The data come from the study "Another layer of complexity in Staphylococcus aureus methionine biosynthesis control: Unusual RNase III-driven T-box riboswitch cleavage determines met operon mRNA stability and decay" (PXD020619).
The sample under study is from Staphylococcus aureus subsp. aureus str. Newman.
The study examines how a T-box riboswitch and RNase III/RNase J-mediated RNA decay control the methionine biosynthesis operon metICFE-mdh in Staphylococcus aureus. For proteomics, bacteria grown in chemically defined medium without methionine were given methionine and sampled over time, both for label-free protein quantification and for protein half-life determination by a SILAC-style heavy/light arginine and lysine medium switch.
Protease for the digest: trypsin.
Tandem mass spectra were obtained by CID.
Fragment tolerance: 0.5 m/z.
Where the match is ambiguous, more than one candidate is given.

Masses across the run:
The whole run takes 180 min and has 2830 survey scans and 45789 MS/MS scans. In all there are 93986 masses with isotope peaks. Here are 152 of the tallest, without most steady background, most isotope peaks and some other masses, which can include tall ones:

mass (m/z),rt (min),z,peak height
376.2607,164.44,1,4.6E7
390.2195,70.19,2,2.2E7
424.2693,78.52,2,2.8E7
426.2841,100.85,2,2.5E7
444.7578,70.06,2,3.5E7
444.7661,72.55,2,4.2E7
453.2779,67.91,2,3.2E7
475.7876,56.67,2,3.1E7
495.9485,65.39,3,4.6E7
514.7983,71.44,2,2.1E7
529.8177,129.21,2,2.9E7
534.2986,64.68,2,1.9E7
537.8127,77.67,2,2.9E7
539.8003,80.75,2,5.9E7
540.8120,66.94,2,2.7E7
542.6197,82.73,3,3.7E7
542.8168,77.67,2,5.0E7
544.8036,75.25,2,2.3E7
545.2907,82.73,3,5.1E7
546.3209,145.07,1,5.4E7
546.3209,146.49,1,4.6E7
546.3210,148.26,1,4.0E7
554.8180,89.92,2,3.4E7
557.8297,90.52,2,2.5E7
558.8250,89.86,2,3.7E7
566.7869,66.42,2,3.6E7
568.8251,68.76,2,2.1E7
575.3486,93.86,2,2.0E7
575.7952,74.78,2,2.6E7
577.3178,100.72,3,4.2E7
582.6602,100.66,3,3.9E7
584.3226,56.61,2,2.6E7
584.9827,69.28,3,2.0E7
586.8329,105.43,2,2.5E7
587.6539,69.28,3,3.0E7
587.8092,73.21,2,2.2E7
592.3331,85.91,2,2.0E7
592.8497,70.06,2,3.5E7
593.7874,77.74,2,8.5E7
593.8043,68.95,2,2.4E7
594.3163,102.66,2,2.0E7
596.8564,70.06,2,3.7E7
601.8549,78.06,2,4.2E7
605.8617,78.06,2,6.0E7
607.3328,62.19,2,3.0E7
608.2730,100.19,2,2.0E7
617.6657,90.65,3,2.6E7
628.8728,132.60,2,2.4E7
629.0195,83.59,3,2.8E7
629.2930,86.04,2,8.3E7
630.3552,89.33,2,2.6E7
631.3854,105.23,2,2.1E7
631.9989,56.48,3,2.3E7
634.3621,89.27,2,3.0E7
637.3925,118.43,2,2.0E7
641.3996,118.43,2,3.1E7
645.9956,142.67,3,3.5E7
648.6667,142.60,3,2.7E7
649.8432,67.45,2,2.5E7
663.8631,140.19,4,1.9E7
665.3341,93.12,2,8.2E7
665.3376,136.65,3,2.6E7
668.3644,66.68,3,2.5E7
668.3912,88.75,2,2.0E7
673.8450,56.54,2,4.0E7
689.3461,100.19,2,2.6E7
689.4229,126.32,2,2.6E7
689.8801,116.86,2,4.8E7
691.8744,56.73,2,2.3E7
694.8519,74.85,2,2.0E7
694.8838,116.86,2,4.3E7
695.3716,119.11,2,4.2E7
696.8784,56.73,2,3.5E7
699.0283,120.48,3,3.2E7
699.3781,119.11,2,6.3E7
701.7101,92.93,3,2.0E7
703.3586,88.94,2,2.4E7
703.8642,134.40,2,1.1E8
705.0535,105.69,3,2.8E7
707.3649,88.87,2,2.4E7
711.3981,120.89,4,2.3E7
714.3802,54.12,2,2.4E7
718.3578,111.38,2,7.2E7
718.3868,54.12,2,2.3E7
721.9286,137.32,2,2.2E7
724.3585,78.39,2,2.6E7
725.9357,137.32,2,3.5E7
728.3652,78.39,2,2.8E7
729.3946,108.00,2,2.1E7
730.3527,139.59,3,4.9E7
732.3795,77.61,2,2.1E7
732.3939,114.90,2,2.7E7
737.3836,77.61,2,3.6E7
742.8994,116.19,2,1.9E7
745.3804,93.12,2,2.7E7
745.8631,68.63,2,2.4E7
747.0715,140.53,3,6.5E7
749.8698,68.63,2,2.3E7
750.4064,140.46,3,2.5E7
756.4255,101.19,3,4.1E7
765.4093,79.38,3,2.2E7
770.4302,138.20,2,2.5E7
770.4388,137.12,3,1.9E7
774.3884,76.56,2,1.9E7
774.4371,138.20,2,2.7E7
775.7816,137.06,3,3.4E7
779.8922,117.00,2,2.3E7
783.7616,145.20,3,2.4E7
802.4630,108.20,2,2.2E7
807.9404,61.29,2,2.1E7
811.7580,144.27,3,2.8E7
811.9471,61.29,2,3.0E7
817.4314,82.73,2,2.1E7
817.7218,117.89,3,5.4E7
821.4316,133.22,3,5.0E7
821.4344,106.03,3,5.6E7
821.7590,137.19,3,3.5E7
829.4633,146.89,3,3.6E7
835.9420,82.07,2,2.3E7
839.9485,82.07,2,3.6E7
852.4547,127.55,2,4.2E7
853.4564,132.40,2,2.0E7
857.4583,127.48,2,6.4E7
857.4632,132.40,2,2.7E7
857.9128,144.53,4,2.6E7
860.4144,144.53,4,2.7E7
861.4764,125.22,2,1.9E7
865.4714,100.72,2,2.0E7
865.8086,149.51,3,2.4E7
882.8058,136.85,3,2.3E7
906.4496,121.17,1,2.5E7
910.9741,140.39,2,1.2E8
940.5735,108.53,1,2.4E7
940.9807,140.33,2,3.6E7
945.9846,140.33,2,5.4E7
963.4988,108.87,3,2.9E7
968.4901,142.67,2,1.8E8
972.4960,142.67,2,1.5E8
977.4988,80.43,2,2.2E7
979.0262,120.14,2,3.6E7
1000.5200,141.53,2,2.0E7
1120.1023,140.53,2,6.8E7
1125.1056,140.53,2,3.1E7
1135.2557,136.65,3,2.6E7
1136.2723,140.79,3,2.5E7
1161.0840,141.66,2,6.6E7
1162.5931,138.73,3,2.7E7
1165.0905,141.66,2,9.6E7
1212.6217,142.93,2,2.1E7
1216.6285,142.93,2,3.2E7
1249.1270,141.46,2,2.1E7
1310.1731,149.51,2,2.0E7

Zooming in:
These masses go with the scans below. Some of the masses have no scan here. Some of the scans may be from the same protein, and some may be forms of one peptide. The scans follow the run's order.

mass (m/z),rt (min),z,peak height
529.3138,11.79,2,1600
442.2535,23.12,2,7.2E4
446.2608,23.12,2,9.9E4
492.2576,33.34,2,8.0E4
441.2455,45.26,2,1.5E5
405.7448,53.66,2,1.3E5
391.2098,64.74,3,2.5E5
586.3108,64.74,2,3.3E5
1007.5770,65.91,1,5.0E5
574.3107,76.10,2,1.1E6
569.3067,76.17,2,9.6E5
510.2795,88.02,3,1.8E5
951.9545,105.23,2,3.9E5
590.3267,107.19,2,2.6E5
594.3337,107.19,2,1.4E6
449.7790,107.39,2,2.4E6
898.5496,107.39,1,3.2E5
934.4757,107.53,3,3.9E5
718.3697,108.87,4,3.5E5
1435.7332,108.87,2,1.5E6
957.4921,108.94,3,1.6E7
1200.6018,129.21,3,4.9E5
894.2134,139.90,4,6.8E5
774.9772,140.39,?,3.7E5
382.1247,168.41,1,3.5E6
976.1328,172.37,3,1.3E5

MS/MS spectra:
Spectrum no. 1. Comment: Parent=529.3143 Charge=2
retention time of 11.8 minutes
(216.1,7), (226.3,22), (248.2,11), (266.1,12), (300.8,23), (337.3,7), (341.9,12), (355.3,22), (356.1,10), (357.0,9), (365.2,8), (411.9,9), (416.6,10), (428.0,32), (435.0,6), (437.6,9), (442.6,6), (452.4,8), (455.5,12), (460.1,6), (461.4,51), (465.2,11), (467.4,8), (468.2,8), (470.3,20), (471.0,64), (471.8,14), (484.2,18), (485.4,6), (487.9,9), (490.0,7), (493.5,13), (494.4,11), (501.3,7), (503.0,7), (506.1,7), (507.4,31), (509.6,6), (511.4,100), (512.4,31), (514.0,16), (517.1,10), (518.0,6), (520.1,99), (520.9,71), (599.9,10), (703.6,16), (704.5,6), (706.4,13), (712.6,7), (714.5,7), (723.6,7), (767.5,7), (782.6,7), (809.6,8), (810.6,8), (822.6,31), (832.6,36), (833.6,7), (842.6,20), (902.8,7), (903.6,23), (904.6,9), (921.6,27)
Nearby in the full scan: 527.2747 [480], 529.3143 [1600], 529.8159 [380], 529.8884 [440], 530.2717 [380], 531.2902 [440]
Peak identities: 226.3 is y2 +AK[Label:13C(6)15N(2)] | 355.3 is y3 +E | 470.3 is y4 +D | 822.6 is y7 +VSR[Label:13C(6)15N(4)] | 411.9 is y7(2+) | 921.6 is y8 +V | 461.4 is y8(2+) | 703.6 is b6 | 832.6 is b7 +E | 903.6 is b8 +A | 337.3 is y3-H2O | 520.1 is prec-H2O(2+) | 704.5 is b6 M+1 | 833.6 is b7 M+1
Plausible peptides:
- K[Label:13C(6)15N(2)]VVSR[Label:13C(6)15N(4)]DEAK[Label:13C(6)15N(2)], probability 98%

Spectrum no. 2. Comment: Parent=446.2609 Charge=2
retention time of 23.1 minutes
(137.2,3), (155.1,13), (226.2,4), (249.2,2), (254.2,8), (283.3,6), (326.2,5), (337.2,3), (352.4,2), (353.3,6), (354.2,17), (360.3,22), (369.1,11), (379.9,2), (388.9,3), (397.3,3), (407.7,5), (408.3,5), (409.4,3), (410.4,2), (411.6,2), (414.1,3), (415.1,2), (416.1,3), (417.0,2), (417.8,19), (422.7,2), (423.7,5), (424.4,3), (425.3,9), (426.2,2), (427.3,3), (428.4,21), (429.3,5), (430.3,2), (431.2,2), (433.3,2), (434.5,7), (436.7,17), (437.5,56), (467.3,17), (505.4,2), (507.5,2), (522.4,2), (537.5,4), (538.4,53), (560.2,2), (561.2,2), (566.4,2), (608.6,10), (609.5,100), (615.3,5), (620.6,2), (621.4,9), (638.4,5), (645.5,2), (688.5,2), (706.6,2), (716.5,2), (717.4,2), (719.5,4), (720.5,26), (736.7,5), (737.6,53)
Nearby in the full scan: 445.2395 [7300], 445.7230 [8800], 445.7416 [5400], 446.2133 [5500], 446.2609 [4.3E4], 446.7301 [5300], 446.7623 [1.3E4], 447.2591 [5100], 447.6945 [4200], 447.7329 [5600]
Peak identities: 254.2 is y2 +VK[Label:13C(6)15N(2)] | 353.3 is y3 +V | 467.3 is y4 +N | 538.4 is y5 +A | 609.5 is y6 +A | 737.6 is y7 +Q | 417.8 is y8(2+) +P | 283.3 is b3 +GPQ | 354.2 is b4 +A | 425.3 is b5 +A | 638.4 is b7 +NV | 337.2 is b4-NH3 | 408.3 is b5-NH3 | 621.4 is b7-NH3 | 326.2 is a4 | 397.3 is a5 | 155.1 is b2 or y1 | 720.5 is y7-NH3 or b8-NH3 | 437.5 is prec-H2O(2+) | 426.2 is b5 M+1
Plausible peptides:
- GPQAANVVK[Label:13C(6)15N(2)], probability 99%

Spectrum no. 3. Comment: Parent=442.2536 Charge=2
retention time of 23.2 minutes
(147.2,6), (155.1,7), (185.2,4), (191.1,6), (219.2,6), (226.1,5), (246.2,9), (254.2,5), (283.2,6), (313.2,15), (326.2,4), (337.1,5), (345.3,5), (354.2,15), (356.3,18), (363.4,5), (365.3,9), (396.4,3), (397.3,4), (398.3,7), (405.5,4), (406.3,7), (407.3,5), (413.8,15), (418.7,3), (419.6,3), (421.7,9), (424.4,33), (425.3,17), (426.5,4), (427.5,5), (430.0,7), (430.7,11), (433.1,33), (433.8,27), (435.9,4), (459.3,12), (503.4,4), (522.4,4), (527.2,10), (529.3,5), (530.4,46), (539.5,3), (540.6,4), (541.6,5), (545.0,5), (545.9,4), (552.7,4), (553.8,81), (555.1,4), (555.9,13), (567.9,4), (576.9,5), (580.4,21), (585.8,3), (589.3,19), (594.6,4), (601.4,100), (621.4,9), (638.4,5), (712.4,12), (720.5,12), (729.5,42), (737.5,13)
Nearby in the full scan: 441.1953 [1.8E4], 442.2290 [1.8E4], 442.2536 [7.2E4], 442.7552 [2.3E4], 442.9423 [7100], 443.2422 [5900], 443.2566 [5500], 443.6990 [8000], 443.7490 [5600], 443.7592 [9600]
Against scan 2, this peptide measures about 8.01 Da lighter. Recurring here: that scan's b3, b4 and b7. Moved by the same mass: scan 2's y2 to 246.2, y3 to 345.3, y4 to 459.3, y5 to 530.4, y6 to 601.4.
Peak identities: 147.2 is y1 +K | 246.2 is y2 +V | 345.3 is y3 +V | 459.3 is y4 +N | 530.4 is y5 +A | 601.4 is y6 +A | 729.5 is y7 +Q | 365.3 is y7(2+) | 413.8 is y8(2+) +P | 155.1 is b2 +GP | 283.2 is b3 +Q | 354.2 is b4 +A | 638.4 is b7 +ANV | 737.5 is b8 +V | 712.4 is y7-NH3 | 337.1 is b4-NH3 | 621.4 is b7-NH3 | 720.5 is b8-NH3 | 433.1 is prec-H2O(2+)
Plausible peptides:
- GPQAANVVK, probability 99%

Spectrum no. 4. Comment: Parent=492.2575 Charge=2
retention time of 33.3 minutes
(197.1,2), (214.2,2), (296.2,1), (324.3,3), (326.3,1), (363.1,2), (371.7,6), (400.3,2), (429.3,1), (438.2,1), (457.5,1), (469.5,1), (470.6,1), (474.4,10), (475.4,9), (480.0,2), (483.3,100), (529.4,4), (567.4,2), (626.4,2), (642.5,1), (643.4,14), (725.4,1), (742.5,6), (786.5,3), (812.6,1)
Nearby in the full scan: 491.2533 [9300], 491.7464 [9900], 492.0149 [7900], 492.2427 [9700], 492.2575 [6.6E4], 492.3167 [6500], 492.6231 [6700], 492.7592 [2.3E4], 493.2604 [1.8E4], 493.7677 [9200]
Peak identities: 400.3 is y3 +NMK[Label:13C(6)15N(2)] | 529.4 is y4 +E | 643.4 is y5 +N | 742.5 is y6 +V | 371.7 is y6(2+) | 324.3 is b3-NH3 | 214.2 is a2 | 483.3 is prec-H2O(2+)
Plausible peptides:
- QIVNENMK[Label:13C(6)15N(2)], probability 99%

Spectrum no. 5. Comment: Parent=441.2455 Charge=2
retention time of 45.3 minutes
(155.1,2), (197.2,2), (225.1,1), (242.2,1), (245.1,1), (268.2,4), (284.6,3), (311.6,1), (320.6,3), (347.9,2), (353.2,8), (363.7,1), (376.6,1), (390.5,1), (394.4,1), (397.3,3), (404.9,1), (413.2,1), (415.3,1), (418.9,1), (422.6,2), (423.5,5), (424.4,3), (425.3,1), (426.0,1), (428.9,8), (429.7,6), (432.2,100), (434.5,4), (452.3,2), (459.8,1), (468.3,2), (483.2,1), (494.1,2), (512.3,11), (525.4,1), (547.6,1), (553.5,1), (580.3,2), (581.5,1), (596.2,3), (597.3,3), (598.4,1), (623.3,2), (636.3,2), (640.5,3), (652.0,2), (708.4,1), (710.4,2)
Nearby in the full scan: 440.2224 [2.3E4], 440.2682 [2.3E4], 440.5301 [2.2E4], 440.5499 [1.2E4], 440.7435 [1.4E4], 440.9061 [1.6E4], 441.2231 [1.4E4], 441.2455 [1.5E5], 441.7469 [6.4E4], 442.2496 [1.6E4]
Peak identities: 268.2 is y2 +LK[Label:13C(6)15N(2)] | 397.3 is y3 +E | 512.3 is y4 +D | 640.5 is y5 +Q | 623.3 is y5-NH3 | 353.2 is b3-NH3 | 596.2 is b5-H2O | 597.3 is b5-NH3 | 432.2 is prec-H2O(2+) | 598.4 is b5-NH3 M+1
Plausible peptides:
- QLQDELK[Label:13C(6)15N(2)], probability 99%

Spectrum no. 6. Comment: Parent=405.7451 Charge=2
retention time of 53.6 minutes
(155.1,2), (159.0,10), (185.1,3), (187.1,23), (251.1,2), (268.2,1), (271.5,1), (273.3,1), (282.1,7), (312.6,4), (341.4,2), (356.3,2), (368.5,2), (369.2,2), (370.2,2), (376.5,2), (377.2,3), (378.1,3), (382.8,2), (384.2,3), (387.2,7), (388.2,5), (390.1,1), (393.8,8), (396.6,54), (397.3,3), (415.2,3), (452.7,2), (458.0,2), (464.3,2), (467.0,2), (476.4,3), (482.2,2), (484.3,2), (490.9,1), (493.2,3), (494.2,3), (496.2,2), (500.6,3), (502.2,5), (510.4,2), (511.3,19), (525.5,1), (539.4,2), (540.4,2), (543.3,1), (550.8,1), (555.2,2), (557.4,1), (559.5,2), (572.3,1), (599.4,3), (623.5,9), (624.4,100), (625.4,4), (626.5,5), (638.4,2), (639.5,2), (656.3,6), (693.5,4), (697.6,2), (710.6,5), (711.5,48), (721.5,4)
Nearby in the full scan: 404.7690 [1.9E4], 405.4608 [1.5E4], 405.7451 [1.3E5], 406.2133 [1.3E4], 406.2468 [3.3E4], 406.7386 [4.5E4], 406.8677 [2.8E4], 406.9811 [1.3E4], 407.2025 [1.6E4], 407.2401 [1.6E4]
Peak identities: 511.3 is y4 | 624.4 is y5 +L | 711.5 is y6 +S | 356.3 is y6(2+) | 187.1 is b2 +VS | 415.2 is b4 +LD | 656.3 is b6 +QI | 693.5 is y6-H2O | 282.1 is b3-H2O | 159.0 is a2 | 387.2 is a4 | 396.6 is prec-H2O(2+) | 625.4 is y5 M+1
Plausible peptides:
- VSLDQIK[Label:13C(6)15N(2)], probability 99%

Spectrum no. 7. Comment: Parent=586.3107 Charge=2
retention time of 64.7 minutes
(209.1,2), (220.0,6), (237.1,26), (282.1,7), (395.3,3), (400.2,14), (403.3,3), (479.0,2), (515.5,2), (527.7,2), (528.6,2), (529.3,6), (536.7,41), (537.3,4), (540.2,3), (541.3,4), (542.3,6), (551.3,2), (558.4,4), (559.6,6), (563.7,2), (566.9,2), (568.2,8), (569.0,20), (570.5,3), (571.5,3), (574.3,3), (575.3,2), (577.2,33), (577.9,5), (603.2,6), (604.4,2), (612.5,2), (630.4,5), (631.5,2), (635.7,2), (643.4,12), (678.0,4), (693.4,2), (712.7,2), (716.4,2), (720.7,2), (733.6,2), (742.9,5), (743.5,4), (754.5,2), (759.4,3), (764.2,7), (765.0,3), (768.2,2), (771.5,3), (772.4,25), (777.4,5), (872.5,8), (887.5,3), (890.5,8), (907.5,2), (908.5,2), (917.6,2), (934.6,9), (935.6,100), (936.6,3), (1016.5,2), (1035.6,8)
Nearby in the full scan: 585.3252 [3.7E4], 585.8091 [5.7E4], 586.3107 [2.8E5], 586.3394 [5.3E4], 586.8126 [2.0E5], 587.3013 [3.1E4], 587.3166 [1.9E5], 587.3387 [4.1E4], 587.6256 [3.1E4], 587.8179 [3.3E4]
Peak identities: 282.1 is y2 +PR[Label:13C(6)15N(4)] | 395.3 is y3 +I | 542.3 is y4 +F | 643.4 is y5 +T | 772.4 is y6 +E | 935.6 is y7 +Y | 536.7 is y8(2+) +H | 237.1 is b2 +VH | 400.2 is b3 +Y | 529.3 is b4 +E | 630.4 is b5 +T | 777.4 is b6 +F | 890.5 is b7 +I | 759.4 is b6-H2O | 872.5 is b7-H2O | 209.1 is a2 | 577.2 is prec-H2O(2+) | 631.5 is b5 M+1 | 936.6 is y7 M+1
Plausible peptides:
- VHYETFIPR[Label:13C(6)15N(4)], probability 99%

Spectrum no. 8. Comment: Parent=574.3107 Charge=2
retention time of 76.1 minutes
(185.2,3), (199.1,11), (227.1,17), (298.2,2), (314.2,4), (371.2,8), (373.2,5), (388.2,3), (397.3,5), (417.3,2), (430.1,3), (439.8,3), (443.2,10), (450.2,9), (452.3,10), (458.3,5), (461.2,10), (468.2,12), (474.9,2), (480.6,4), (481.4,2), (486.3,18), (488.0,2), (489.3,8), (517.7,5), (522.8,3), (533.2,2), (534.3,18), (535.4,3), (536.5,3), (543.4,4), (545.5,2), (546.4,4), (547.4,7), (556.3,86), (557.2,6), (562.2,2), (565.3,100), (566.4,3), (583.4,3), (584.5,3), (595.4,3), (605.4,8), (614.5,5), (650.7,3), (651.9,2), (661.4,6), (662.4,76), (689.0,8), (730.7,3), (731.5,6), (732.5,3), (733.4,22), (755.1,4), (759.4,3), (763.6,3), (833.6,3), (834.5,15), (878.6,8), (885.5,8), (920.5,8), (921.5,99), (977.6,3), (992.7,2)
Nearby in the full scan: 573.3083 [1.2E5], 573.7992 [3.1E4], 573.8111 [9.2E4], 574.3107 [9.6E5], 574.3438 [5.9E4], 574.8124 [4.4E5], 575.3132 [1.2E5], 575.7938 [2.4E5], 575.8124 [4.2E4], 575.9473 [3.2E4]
Peak identities: 185.2 is y1 +R[Label:13C(6)15N(4)] | 371.2 is y2 +W | 534.3 is y3 +Y | 605.4 is y4 +A | 662.4 is y5 +G | 733.4 is y6 +A | 834.5 is y7 +T | 921.5 is y8 +S | 461.2 is y8(2+) | 227.1 is b2 +LL | 314.2 is b3 +S | 486.3 is b5 +TA | 543.4 is b6 +G | 614.5 is b7 +A | 452.3 is y8-H2O(2+) | 397.3 is b4-H2O | 468.2 is b5-H2O | 759.4 is b8-H2O | 199.1 is a2 | 458.3 is a5 | 565.3 is prec-H2O(2+) | 535.4 is y3 M+1
Plausible peptides:
- LLSTAGAYWR[Label:13C(6)15N(4)], probability 99%

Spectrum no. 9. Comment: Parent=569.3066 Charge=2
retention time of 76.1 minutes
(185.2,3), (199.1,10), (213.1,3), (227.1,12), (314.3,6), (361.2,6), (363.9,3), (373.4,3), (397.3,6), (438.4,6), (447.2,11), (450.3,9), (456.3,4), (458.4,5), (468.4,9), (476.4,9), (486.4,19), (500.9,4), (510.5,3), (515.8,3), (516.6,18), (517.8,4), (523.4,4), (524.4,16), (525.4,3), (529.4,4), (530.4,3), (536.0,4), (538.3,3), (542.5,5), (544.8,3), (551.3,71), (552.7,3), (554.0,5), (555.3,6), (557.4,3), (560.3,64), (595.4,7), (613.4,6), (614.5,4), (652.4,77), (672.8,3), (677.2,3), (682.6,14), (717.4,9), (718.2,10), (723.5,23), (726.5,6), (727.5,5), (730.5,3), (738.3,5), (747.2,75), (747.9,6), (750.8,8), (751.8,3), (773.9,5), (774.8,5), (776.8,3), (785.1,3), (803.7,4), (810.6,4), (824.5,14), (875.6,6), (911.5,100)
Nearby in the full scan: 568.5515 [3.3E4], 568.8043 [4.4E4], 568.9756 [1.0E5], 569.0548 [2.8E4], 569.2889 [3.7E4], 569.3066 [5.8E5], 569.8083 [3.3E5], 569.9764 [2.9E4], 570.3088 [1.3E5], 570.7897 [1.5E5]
Relative to scan 8, the neutral mass is about 10.01 Da lighter. The peaks in common include scan 8's b2, b3 and b5. Shifted by that mass: that scan's y2 to 361.2, y3 to 524.4, y4 to 595.4, y5 to 652.4, y6 to 723.5.
Peak identities: 361.2 is y2 +WR | 524.4 is y3 +Y | 595.4 is y4 +A | 652.4 is y5 +G | 723.5 is y6 +A | 824.5 is y7 +T | 911.5 is y8 +S | 456.3 is y8(2+) | 227.1 is b2 +LL | 314.3 is b3 +S | 486.4 is b5 +TA | 397.3 is b4-H2O | 468.4 is b5-H2O | 199.1 is a2 | 458.4 is a5 | 560.3 is prec-H2O(2+)
Plausible peptides:
- LLSTAGAYWR, probability 99%

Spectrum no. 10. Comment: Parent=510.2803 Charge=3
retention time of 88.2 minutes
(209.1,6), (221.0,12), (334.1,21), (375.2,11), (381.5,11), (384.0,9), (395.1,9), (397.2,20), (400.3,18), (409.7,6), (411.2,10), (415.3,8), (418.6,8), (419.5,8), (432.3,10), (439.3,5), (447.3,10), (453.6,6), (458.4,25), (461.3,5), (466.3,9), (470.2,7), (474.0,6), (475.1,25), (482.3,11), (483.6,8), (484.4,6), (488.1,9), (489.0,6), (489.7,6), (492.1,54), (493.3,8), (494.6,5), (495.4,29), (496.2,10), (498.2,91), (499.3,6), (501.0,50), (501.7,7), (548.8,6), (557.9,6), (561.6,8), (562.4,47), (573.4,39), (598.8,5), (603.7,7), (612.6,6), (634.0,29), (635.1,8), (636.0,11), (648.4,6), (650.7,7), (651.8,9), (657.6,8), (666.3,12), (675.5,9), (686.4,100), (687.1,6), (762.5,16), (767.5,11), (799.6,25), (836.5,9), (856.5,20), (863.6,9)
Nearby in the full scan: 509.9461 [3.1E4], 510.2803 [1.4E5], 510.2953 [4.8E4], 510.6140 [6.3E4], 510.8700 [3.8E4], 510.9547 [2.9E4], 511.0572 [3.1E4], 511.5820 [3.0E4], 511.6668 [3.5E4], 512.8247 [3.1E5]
Peak identities: 415.3 is y3 +YPK[Label:13C(6)15N(2)] | 562.4 is y4 +F | 675.5 is y5 +I | 762.5 is y6 +S | 863.6 is y7 +T | 432.3 is y7(2+) | 666.3 is b6 | 334.1 is b6(2+) | 767.5 is b7 +T | 557.9 is b10(2+) +SIF | 397.2 is y3-H2O | 648.4 is b6-H2O
Plausible peptides:
- EK[Label:13C(6)15N(2)]GTEITSIFYPK[Label:13C(6)15N(2)], probability 99%

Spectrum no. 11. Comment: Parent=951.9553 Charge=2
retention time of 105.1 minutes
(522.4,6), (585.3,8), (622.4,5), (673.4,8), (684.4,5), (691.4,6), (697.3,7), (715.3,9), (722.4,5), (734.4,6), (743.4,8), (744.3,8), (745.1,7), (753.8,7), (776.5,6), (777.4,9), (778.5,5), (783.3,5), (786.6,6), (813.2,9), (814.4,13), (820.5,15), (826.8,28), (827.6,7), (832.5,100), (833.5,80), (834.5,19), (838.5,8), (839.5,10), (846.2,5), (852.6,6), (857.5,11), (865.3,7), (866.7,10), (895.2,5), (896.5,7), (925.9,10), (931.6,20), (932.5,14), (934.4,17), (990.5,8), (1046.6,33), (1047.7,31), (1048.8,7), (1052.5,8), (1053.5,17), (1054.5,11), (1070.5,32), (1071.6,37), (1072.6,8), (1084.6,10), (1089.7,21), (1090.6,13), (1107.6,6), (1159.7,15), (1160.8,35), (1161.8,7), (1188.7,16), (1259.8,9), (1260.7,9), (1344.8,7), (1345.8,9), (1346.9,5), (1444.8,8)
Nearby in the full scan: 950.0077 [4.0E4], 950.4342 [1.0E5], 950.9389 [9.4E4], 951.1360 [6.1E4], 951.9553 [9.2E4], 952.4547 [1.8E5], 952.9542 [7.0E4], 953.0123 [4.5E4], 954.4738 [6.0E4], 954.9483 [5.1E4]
Peak identities: 622.4 is y6 | 832.5 is y8 +PL | 931.6 is y9 +V | 1046.6 is y10 +D | 1159.7 is y11 +L | 1344.8 is y13 +GQ | 743.4 is b6 | 1070.5 is b9 +LDV | 814.4 is y8-H2O | 838.5 is b7-H2O | 839.5 is b7-NH3 | 1052.5 is b9-H2O | 1053.5 is b9-NH3 | 715.3 is a6 | 932.5 is y9 M+1 | 1054.5 is b9-NH3 M+1
Plausible peptides:
- SYFC[Carbamidomethyl]GQLDVPLTDTGTK via the M+1 peak, probability 90%

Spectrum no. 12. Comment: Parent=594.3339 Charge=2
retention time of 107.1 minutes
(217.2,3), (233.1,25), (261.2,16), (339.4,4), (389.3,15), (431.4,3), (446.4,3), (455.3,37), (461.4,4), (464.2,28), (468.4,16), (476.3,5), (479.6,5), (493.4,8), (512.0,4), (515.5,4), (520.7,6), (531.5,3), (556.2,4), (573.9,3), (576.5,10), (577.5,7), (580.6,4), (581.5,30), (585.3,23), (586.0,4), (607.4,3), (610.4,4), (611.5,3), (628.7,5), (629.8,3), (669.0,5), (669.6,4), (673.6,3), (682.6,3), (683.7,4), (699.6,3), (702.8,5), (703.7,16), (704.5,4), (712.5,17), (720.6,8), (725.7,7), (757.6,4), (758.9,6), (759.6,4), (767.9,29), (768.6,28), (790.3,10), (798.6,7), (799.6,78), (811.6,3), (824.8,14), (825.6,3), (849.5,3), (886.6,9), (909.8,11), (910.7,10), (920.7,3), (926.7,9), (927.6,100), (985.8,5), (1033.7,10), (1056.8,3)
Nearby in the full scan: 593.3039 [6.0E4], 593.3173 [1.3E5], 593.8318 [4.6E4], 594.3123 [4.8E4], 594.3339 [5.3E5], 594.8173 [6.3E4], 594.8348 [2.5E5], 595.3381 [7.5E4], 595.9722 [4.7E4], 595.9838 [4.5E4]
Peak identities: 339.4 is y3 +ALK[Label:13C(6)15N(2)] | 468.4 is y4 +E | 581.5 is y5 +I | 712.5 is y6 +M | 799.6 is y7 +S | 927.6 is y8 +Q | 464.2 is y8(2+) | 261.2 is b2 +FL | 389.3 is b3 +Q | 476.3 is b4 +S | 607.4 is b5 +M | 720.6 is b6 +I | 849.5 is b7 +E | 920.7 is b8 +A | 1033.7 is b9 +L | 455.3 is y8-H2O(2+) | 233.1 is a2 | 585.3 is prec-H2O(2+)
Plausible peptides:
- FLQSMIEALK[Label:13C(6)15N(2)], probability 99%

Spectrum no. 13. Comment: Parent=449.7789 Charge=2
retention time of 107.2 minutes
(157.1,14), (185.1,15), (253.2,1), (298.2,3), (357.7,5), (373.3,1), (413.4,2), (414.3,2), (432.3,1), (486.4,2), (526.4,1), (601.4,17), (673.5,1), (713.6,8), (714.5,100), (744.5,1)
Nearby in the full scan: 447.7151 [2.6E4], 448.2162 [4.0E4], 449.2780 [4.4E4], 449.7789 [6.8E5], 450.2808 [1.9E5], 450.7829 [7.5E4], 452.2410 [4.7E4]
Peak identities: 373.3 is y3 +FAK[Label:13C(6)15N(2)] | 486.4 is y4 +I | 601.4 is y5 +D | 714.5 is y6 +I | 357.7 is y6(2+) | 414.3 is y7(2+) +I | 185.1 is b2 +AI | 298.2 is b3 +I | 413.4 is b4 +D | 526.4 is b5 +I | 673.5 is b6 +F | 744.5 is b7 +A | 157.1 is a2
Plausible peptides:
- AIIDIFAK[Label:13C(6)15N(2)], probability 99%

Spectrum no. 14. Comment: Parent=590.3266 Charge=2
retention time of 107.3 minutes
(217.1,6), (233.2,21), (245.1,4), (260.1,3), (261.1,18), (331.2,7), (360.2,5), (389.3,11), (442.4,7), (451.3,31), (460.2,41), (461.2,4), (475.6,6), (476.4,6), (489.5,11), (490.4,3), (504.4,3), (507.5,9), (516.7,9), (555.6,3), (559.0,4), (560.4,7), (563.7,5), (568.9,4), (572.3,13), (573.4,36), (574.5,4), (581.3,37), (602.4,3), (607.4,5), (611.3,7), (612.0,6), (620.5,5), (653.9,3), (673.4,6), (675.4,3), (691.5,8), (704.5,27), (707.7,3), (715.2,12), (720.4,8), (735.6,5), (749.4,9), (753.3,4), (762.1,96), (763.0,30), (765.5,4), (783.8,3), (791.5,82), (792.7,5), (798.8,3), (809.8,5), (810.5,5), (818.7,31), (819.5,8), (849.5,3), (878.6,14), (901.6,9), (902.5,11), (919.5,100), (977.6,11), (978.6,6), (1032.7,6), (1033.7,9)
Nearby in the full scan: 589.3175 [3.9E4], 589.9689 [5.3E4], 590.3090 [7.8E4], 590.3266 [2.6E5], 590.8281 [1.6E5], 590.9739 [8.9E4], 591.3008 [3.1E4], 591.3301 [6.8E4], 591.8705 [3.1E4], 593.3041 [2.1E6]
Against scan 12, the neutral mass is about 8.01 Da lighter. Recurring here: scan 12's b2, b3, b5, b6, b7 and b9. Shifted by that mass: scan 12's y3 to 331.2, y5 to 573.4, y6 to 704.5, y7 to 791.5, y8 to 919.5.
Peak identities: 331.2 is y3 +ALK | 573.4 is y5 +IE | 704.5 is y6 +M | 791.5 is y7 +S | 919.5 is y8 +Q | 1032.7 is y9 +L | 516.7 is y9(2+) | 261.1 is b2 +FL | 389.3 is b3 +Q | 607.4 is b5 +SM | 720.4 is b6 +I | 849.5 is b7 +E | 1033.7 is b9 +AL | 442.4 is y4-H2O | 451.3 is y8-H2O(2+) | 233.2 is a2 | 460.2 is y4 or y8(2+) | 902.5 is b8-H2O or y8-NH3 | 581.3 is prec-H2O(2+) | 574.5 is y5 M+1 | 792.7 is y7 M+1
Plausible peptides:
- FLQSMIEALK, probability 99%

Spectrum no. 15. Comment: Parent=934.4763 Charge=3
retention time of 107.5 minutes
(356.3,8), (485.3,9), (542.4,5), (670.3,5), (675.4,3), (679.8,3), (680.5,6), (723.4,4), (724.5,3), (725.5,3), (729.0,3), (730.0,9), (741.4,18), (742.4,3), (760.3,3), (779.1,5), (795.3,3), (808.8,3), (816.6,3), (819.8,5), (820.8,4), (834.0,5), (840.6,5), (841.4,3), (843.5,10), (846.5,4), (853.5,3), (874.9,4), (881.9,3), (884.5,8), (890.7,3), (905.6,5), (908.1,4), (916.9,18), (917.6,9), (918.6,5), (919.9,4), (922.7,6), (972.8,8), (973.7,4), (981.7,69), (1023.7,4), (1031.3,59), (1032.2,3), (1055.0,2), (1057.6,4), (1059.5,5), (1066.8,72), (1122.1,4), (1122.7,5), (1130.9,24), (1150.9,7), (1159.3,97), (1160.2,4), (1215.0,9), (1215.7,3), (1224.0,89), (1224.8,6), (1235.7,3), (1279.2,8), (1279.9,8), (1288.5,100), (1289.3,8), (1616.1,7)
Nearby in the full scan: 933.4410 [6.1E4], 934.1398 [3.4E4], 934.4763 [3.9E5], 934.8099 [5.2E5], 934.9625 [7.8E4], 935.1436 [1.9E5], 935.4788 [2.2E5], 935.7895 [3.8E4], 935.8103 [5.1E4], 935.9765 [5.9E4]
Peak identities: 1057.6 is y10 | 679.8 is y13(2+) +EGD | 779.1 is y15(2+) +VV | 843.5 is y16(2+) +E | 916.9 is y17(2+) +F | 981.7 is y18(2+) +E | 1031.3 is y19(2+) +V | 1066.8 is y20(2+) +A | 1130.9 is y21(2+) +Q | 1159.3 is y22(2+) +G | 1224.0 is y23(2+) +E | 1288.5 is y24(2+) +E | 356.3 is b3 +LLE | 485.3 is b4 +E | 542.4 is b5 +G | 670.3 is b6 +Q | 741.4 is b7 +A | 840.6 is b8 +V | 1279.2 is y24-H2O(2+) | 723.4 is b7-H2O | 1215.0 is y23-H2O(2+) or y23-NH3(2+) | 742.4 is b7 M+1
Plausible peptides:
- LLEEGQAVEFEVVEGDR[Label:13C(6)15N(4)]GPQAANVVK[Label:13C(6)15N(2)], probability 90%

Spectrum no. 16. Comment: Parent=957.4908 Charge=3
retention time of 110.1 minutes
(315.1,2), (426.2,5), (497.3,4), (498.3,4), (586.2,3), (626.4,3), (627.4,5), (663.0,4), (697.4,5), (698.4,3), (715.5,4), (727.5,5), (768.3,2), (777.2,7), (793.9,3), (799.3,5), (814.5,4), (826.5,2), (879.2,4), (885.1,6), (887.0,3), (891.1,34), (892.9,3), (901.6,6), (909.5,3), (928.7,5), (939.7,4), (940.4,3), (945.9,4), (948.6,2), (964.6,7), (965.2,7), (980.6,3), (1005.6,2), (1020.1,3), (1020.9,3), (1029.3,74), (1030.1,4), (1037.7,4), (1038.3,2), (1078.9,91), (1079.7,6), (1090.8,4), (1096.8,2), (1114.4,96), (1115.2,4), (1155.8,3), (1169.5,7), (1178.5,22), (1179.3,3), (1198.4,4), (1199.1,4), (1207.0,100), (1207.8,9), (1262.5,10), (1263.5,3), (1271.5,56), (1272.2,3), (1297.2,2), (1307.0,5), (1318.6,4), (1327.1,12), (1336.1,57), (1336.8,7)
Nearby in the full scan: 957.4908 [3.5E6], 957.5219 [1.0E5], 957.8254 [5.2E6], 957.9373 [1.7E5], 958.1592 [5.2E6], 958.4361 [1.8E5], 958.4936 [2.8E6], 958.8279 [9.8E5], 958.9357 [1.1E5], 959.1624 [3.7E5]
Peak identities: 939.7 is y9 | 663.0 is y13(2+) | 727.5 is y14(2+) +E | 826.5 is y16(2+) +VV | 964.6 is y18(2+) +FE | 1029.3 is y19(2+) +E | 1114.4 is y21(2+) +AV | 1178.5 is y22(2+) +Q | 1271.5 is y24(2+) +EG | 1336.1 is y25(2+) +E | 715.5 is b7 | 814.5 is b8 +V | 1318.6 is b12 | 1262.5 is y24-H2O(2+) | 891.1 is y17(2+) or y25(3+) | 1078.9 is y20(2+) or b20(2+) | 1207.0 is b23(2+) or y23(2+) | 1327.1 is y25-NH3(2+) or y25-H2O(2+)
Plausible peptides:
- SLEEGQAVEFEVVEGDRGPQAANVVKL, probability 99%

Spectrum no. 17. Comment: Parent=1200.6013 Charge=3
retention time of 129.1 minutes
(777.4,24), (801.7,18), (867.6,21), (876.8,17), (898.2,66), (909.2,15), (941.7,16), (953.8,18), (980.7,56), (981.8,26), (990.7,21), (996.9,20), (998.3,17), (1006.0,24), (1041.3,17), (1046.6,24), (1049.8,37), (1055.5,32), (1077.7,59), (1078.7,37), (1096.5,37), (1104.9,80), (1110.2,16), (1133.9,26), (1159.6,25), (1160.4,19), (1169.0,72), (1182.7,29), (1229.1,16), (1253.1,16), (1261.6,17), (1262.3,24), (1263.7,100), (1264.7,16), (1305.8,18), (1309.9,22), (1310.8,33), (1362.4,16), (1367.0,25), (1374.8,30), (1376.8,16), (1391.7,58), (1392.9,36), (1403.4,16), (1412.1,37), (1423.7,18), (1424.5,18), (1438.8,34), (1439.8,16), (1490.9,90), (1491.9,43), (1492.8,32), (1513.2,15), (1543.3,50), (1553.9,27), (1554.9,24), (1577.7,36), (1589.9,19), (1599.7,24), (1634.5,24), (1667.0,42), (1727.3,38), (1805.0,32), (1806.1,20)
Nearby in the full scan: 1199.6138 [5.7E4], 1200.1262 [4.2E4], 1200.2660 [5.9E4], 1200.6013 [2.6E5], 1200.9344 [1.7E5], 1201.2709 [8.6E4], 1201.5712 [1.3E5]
Peak identities: no assignments
Plausible peptides: unidentified

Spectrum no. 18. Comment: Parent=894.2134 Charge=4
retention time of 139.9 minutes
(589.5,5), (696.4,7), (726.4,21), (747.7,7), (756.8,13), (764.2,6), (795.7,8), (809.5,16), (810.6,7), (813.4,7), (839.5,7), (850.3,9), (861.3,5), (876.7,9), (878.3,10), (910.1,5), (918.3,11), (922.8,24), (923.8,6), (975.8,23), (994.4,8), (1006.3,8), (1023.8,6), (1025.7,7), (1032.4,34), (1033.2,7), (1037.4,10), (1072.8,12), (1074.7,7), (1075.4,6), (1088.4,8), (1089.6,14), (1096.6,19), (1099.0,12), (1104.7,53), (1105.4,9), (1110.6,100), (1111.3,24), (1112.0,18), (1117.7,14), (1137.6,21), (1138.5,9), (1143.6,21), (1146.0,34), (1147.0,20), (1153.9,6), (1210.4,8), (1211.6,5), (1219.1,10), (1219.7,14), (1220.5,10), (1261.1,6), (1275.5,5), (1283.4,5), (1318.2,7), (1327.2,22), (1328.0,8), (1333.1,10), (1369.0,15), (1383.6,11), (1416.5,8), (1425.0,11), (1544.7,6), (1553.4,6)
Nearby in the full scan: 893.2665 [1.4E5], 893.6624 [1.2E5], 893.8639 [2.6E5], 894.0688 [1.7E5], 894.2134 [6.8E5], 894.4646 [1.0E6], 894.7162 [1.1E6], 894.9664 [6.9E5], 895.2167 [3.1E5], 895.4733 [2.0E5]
Peak identities: 589.5 is y5 | 726.4 is y6 +H | 839.5 is y7 +I | 1025.7 is y9 +DA | 861.3 is y15(2+) | 918.3 is y16(2+) +N | 975.8 is y17(2+) +D | 1032.4 is y18(2+) +I | 1146.0 is y20(2+) +NL | 1283.4 is y22(2+) +QF | 1383.6 is y24(2+) +IS | 696.4 is b6 | 809.5 is b7 +I | 1137.6 is b10 +ISQ | 756.8 is b13(2+) +FNL | 1275.5 is b22(2+) | 1333.1 is b23(2+) +D | 1425.0 is b25(2+) +AI | 1110.6 is b29(3+) | 1143.6 is b30(3+) +V | 922.8 is y24(3+) or b8 | 1219.1 is b21(2+) or y21(2+) | 810.6 is b7 M+1
Plausible peptides:
- HSQIETIISQFNLIDNRPESLLDAIHNNDVK, probability 99%

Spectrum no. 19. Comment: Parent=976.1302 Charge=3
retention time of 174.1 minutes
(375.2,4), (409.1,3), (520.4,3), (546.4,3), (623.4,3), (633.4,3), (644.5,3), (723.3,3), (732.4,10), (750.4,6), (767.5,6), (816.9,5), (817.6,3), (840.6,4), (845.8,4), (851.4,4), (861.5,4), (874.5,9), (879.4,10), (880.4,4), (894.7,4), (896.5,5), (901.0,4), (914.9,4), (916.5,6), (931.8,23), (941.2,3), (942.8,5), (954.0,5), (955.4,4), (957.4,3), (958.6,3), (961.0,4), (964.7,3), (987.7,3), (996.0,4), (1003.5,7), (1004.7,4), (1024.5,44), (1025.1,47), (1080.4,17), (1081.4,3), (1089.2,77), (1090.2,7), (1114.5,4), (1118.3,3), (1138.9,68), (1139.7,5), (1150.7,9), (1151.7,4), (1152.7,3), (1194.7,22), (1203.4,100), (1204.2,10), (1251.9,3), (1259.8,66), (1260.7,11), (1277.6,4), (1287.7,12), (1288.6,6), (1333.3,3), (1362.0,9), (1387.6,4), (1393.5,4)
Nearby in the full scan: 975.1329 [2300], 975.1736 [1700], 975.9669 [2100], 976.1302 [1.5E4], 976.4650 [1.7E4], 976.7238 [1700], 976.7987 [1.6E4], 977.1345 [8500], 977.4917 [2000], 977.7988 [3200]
Peak identities: 732.4 is y6 | 916.5 is y8 +AI | 1003.5 is y9 +S | 1150.7 is y10 +F | 1287.7 is y11 +H | 767.5 is y13(2+) +FV | 816.9 is y14(2+) +V | 874.5 is y15(2+) +D | 931.8 is y16(2+) +N | 996.0 is y17(2+) +E | 1024.5 is y18(2+) +G | 1089.2 is y19(2+) +E | 1138.9 is y20(2+) +V | 1203.4 is y21(2+) +E | 1259.8 is y22(2+) +I | 1333.3 is y23(2+) +F | 1362.0 is y24(2+) +G | 750.4 is b7 | 879.4 is b8 +E | 633.4 is b6-H2O | 861.5 is b8-H2O | 1277.6 is b12-NH3 | 623.4 is a6 | 1080.4 is y19-H2O(2+) or y19-NH3(2+) | 880.4 is b8 M+1 | 1004.7 is y9 M+1 | 1151.7 is y10 M+1 | 1288.6 is y11 M+1
Plausible peptides:
- GFGFIEVEGENDVFVHFSAINQDGYK[Label:13C(6)15N(2)], probability 99%

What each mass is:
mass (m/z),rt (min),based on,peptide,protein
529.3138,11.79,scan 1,K[Label:13C(6)15N(2)]VVSR[Label:13C(6)15N(4)]DEAK[Label:13C(6)15N(2)],thrS
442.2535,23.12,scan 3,GPQAANVVK,cspA
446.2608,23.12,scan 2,GPQAANVVK[Label:13C(6)15N(2)],cspA
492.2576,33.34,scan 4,QIVNENMK[Label:13C(6)15N(2)],thrS
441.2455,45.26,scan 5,QLQDELK[Label:13C(6)15N(2)],thrS
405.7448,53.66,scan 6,VSLDQIK[Label:13C(6)15N(2)],Aldo/keto reductase family protein (A0A0H3K8Q3)
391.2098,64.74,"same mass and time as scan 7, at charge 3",VHYETFIPR[Label:13C(6)15N(4)],nitric oxide dioxygenase (A0A0H3K6G1)
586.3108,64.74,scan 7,VHYETFIPR[Label:13C(6)15N(4)],nitric oxide dioxygenase (A0A0H3K6G1)
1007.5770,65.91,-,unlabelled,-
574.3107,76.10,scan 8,LLSTAGAYWR[Label:13C(6)15N(4)],thrS
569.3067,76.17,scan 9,LLSTAGAYWR,thrS
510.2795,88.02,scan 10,EK[Label:13C(6)15N(2)]GTEITSIFYPK[Label:13C(6)15N(2)],nitric oxide dioxygenase (A0A0H3K6G1)
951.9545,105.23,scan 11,SYFC[Carbamidomethyl]GQLDVPLTDTGTK via the M+1 peak,"phosphoglycerate mutase (2,3-diphosphoglycerate-dependent) (A0A0H3K6X8)"
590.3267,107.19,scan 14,FLQSMIEALK,nitric oxide dioxygenase (A0A0H3K6G1)
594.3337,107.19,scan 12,FLQSMIEALK[Label:13C(6)15N(2)],nitric oxide dioxygenase (A0A0H3K6G1)
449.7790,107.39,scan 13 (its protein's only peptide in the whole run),AIIDIFAK[Label:13C(6)15N(2)],psmA4 (rests on one peptide)
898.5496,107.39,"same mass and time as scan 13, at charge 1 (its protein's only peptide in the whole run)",AIIDIFAK[Label:13C(6)15N(2)],psmA4 (rests on one peptide)
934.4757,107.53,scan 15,LLEEGQAVEFEVVEGDR[Label:13C(6)15N(4)]GPQAANVVK[Label:13C(6)15N(2)],a variant or close relative of cspA
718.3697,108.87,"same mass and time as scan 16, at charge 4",SLEEGQAVEFEVVEGDRGPQAANVVKL,cspA
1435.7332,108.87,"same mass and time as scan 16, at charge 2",SLEEGQAVEFEVVEGDRGPQAANVVKL,cspA
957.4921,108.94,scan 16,SLEEGQAVEFEVVEGDRGPQAANVVKL,cspA
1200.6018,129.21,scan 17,unlabelled,-
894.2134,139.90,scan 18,HSQIETIISQFNLIDNRPESLLDAIHNNDVK,Aldo/keto reductase family protein (A0A0H3K8Q3)
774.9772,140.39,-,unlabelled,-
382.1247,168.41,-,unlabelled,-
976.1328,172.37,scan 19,GFGFIEVEGENDVFVHFSAINQDGYK[Label:13C(6)15N(2)],cspA

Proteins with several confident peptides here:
- Scans 1, 4, 5, 8 and 9: 4 peptides of Threonine--tRNA ligase (thrS, A6QHL6). These scans cover residues 128-135, 139-147, 197-206 and 564-570 of its 645 residues.
- Scans 2, 3, 15, 16 and 19: 4 peptides of Cold shock protein CspA (cspA, Q7A2R8) or of its close relatives.
- Scans 6 and 18: 2 peptides of Aldo/keto reductase family protein (NWMN_1408, A0A0H3K8Q3). These scans cover residues 162-192 and 280-286 of its 302 residues.
- Scans 7, 10, 12 and 14: 3 peptides of nitric oxide dioxygenase (NWMN_0175, A0A0H3K6G1). These scans cover residues 19-31, 350-359 and 368-376 of its 381 residues.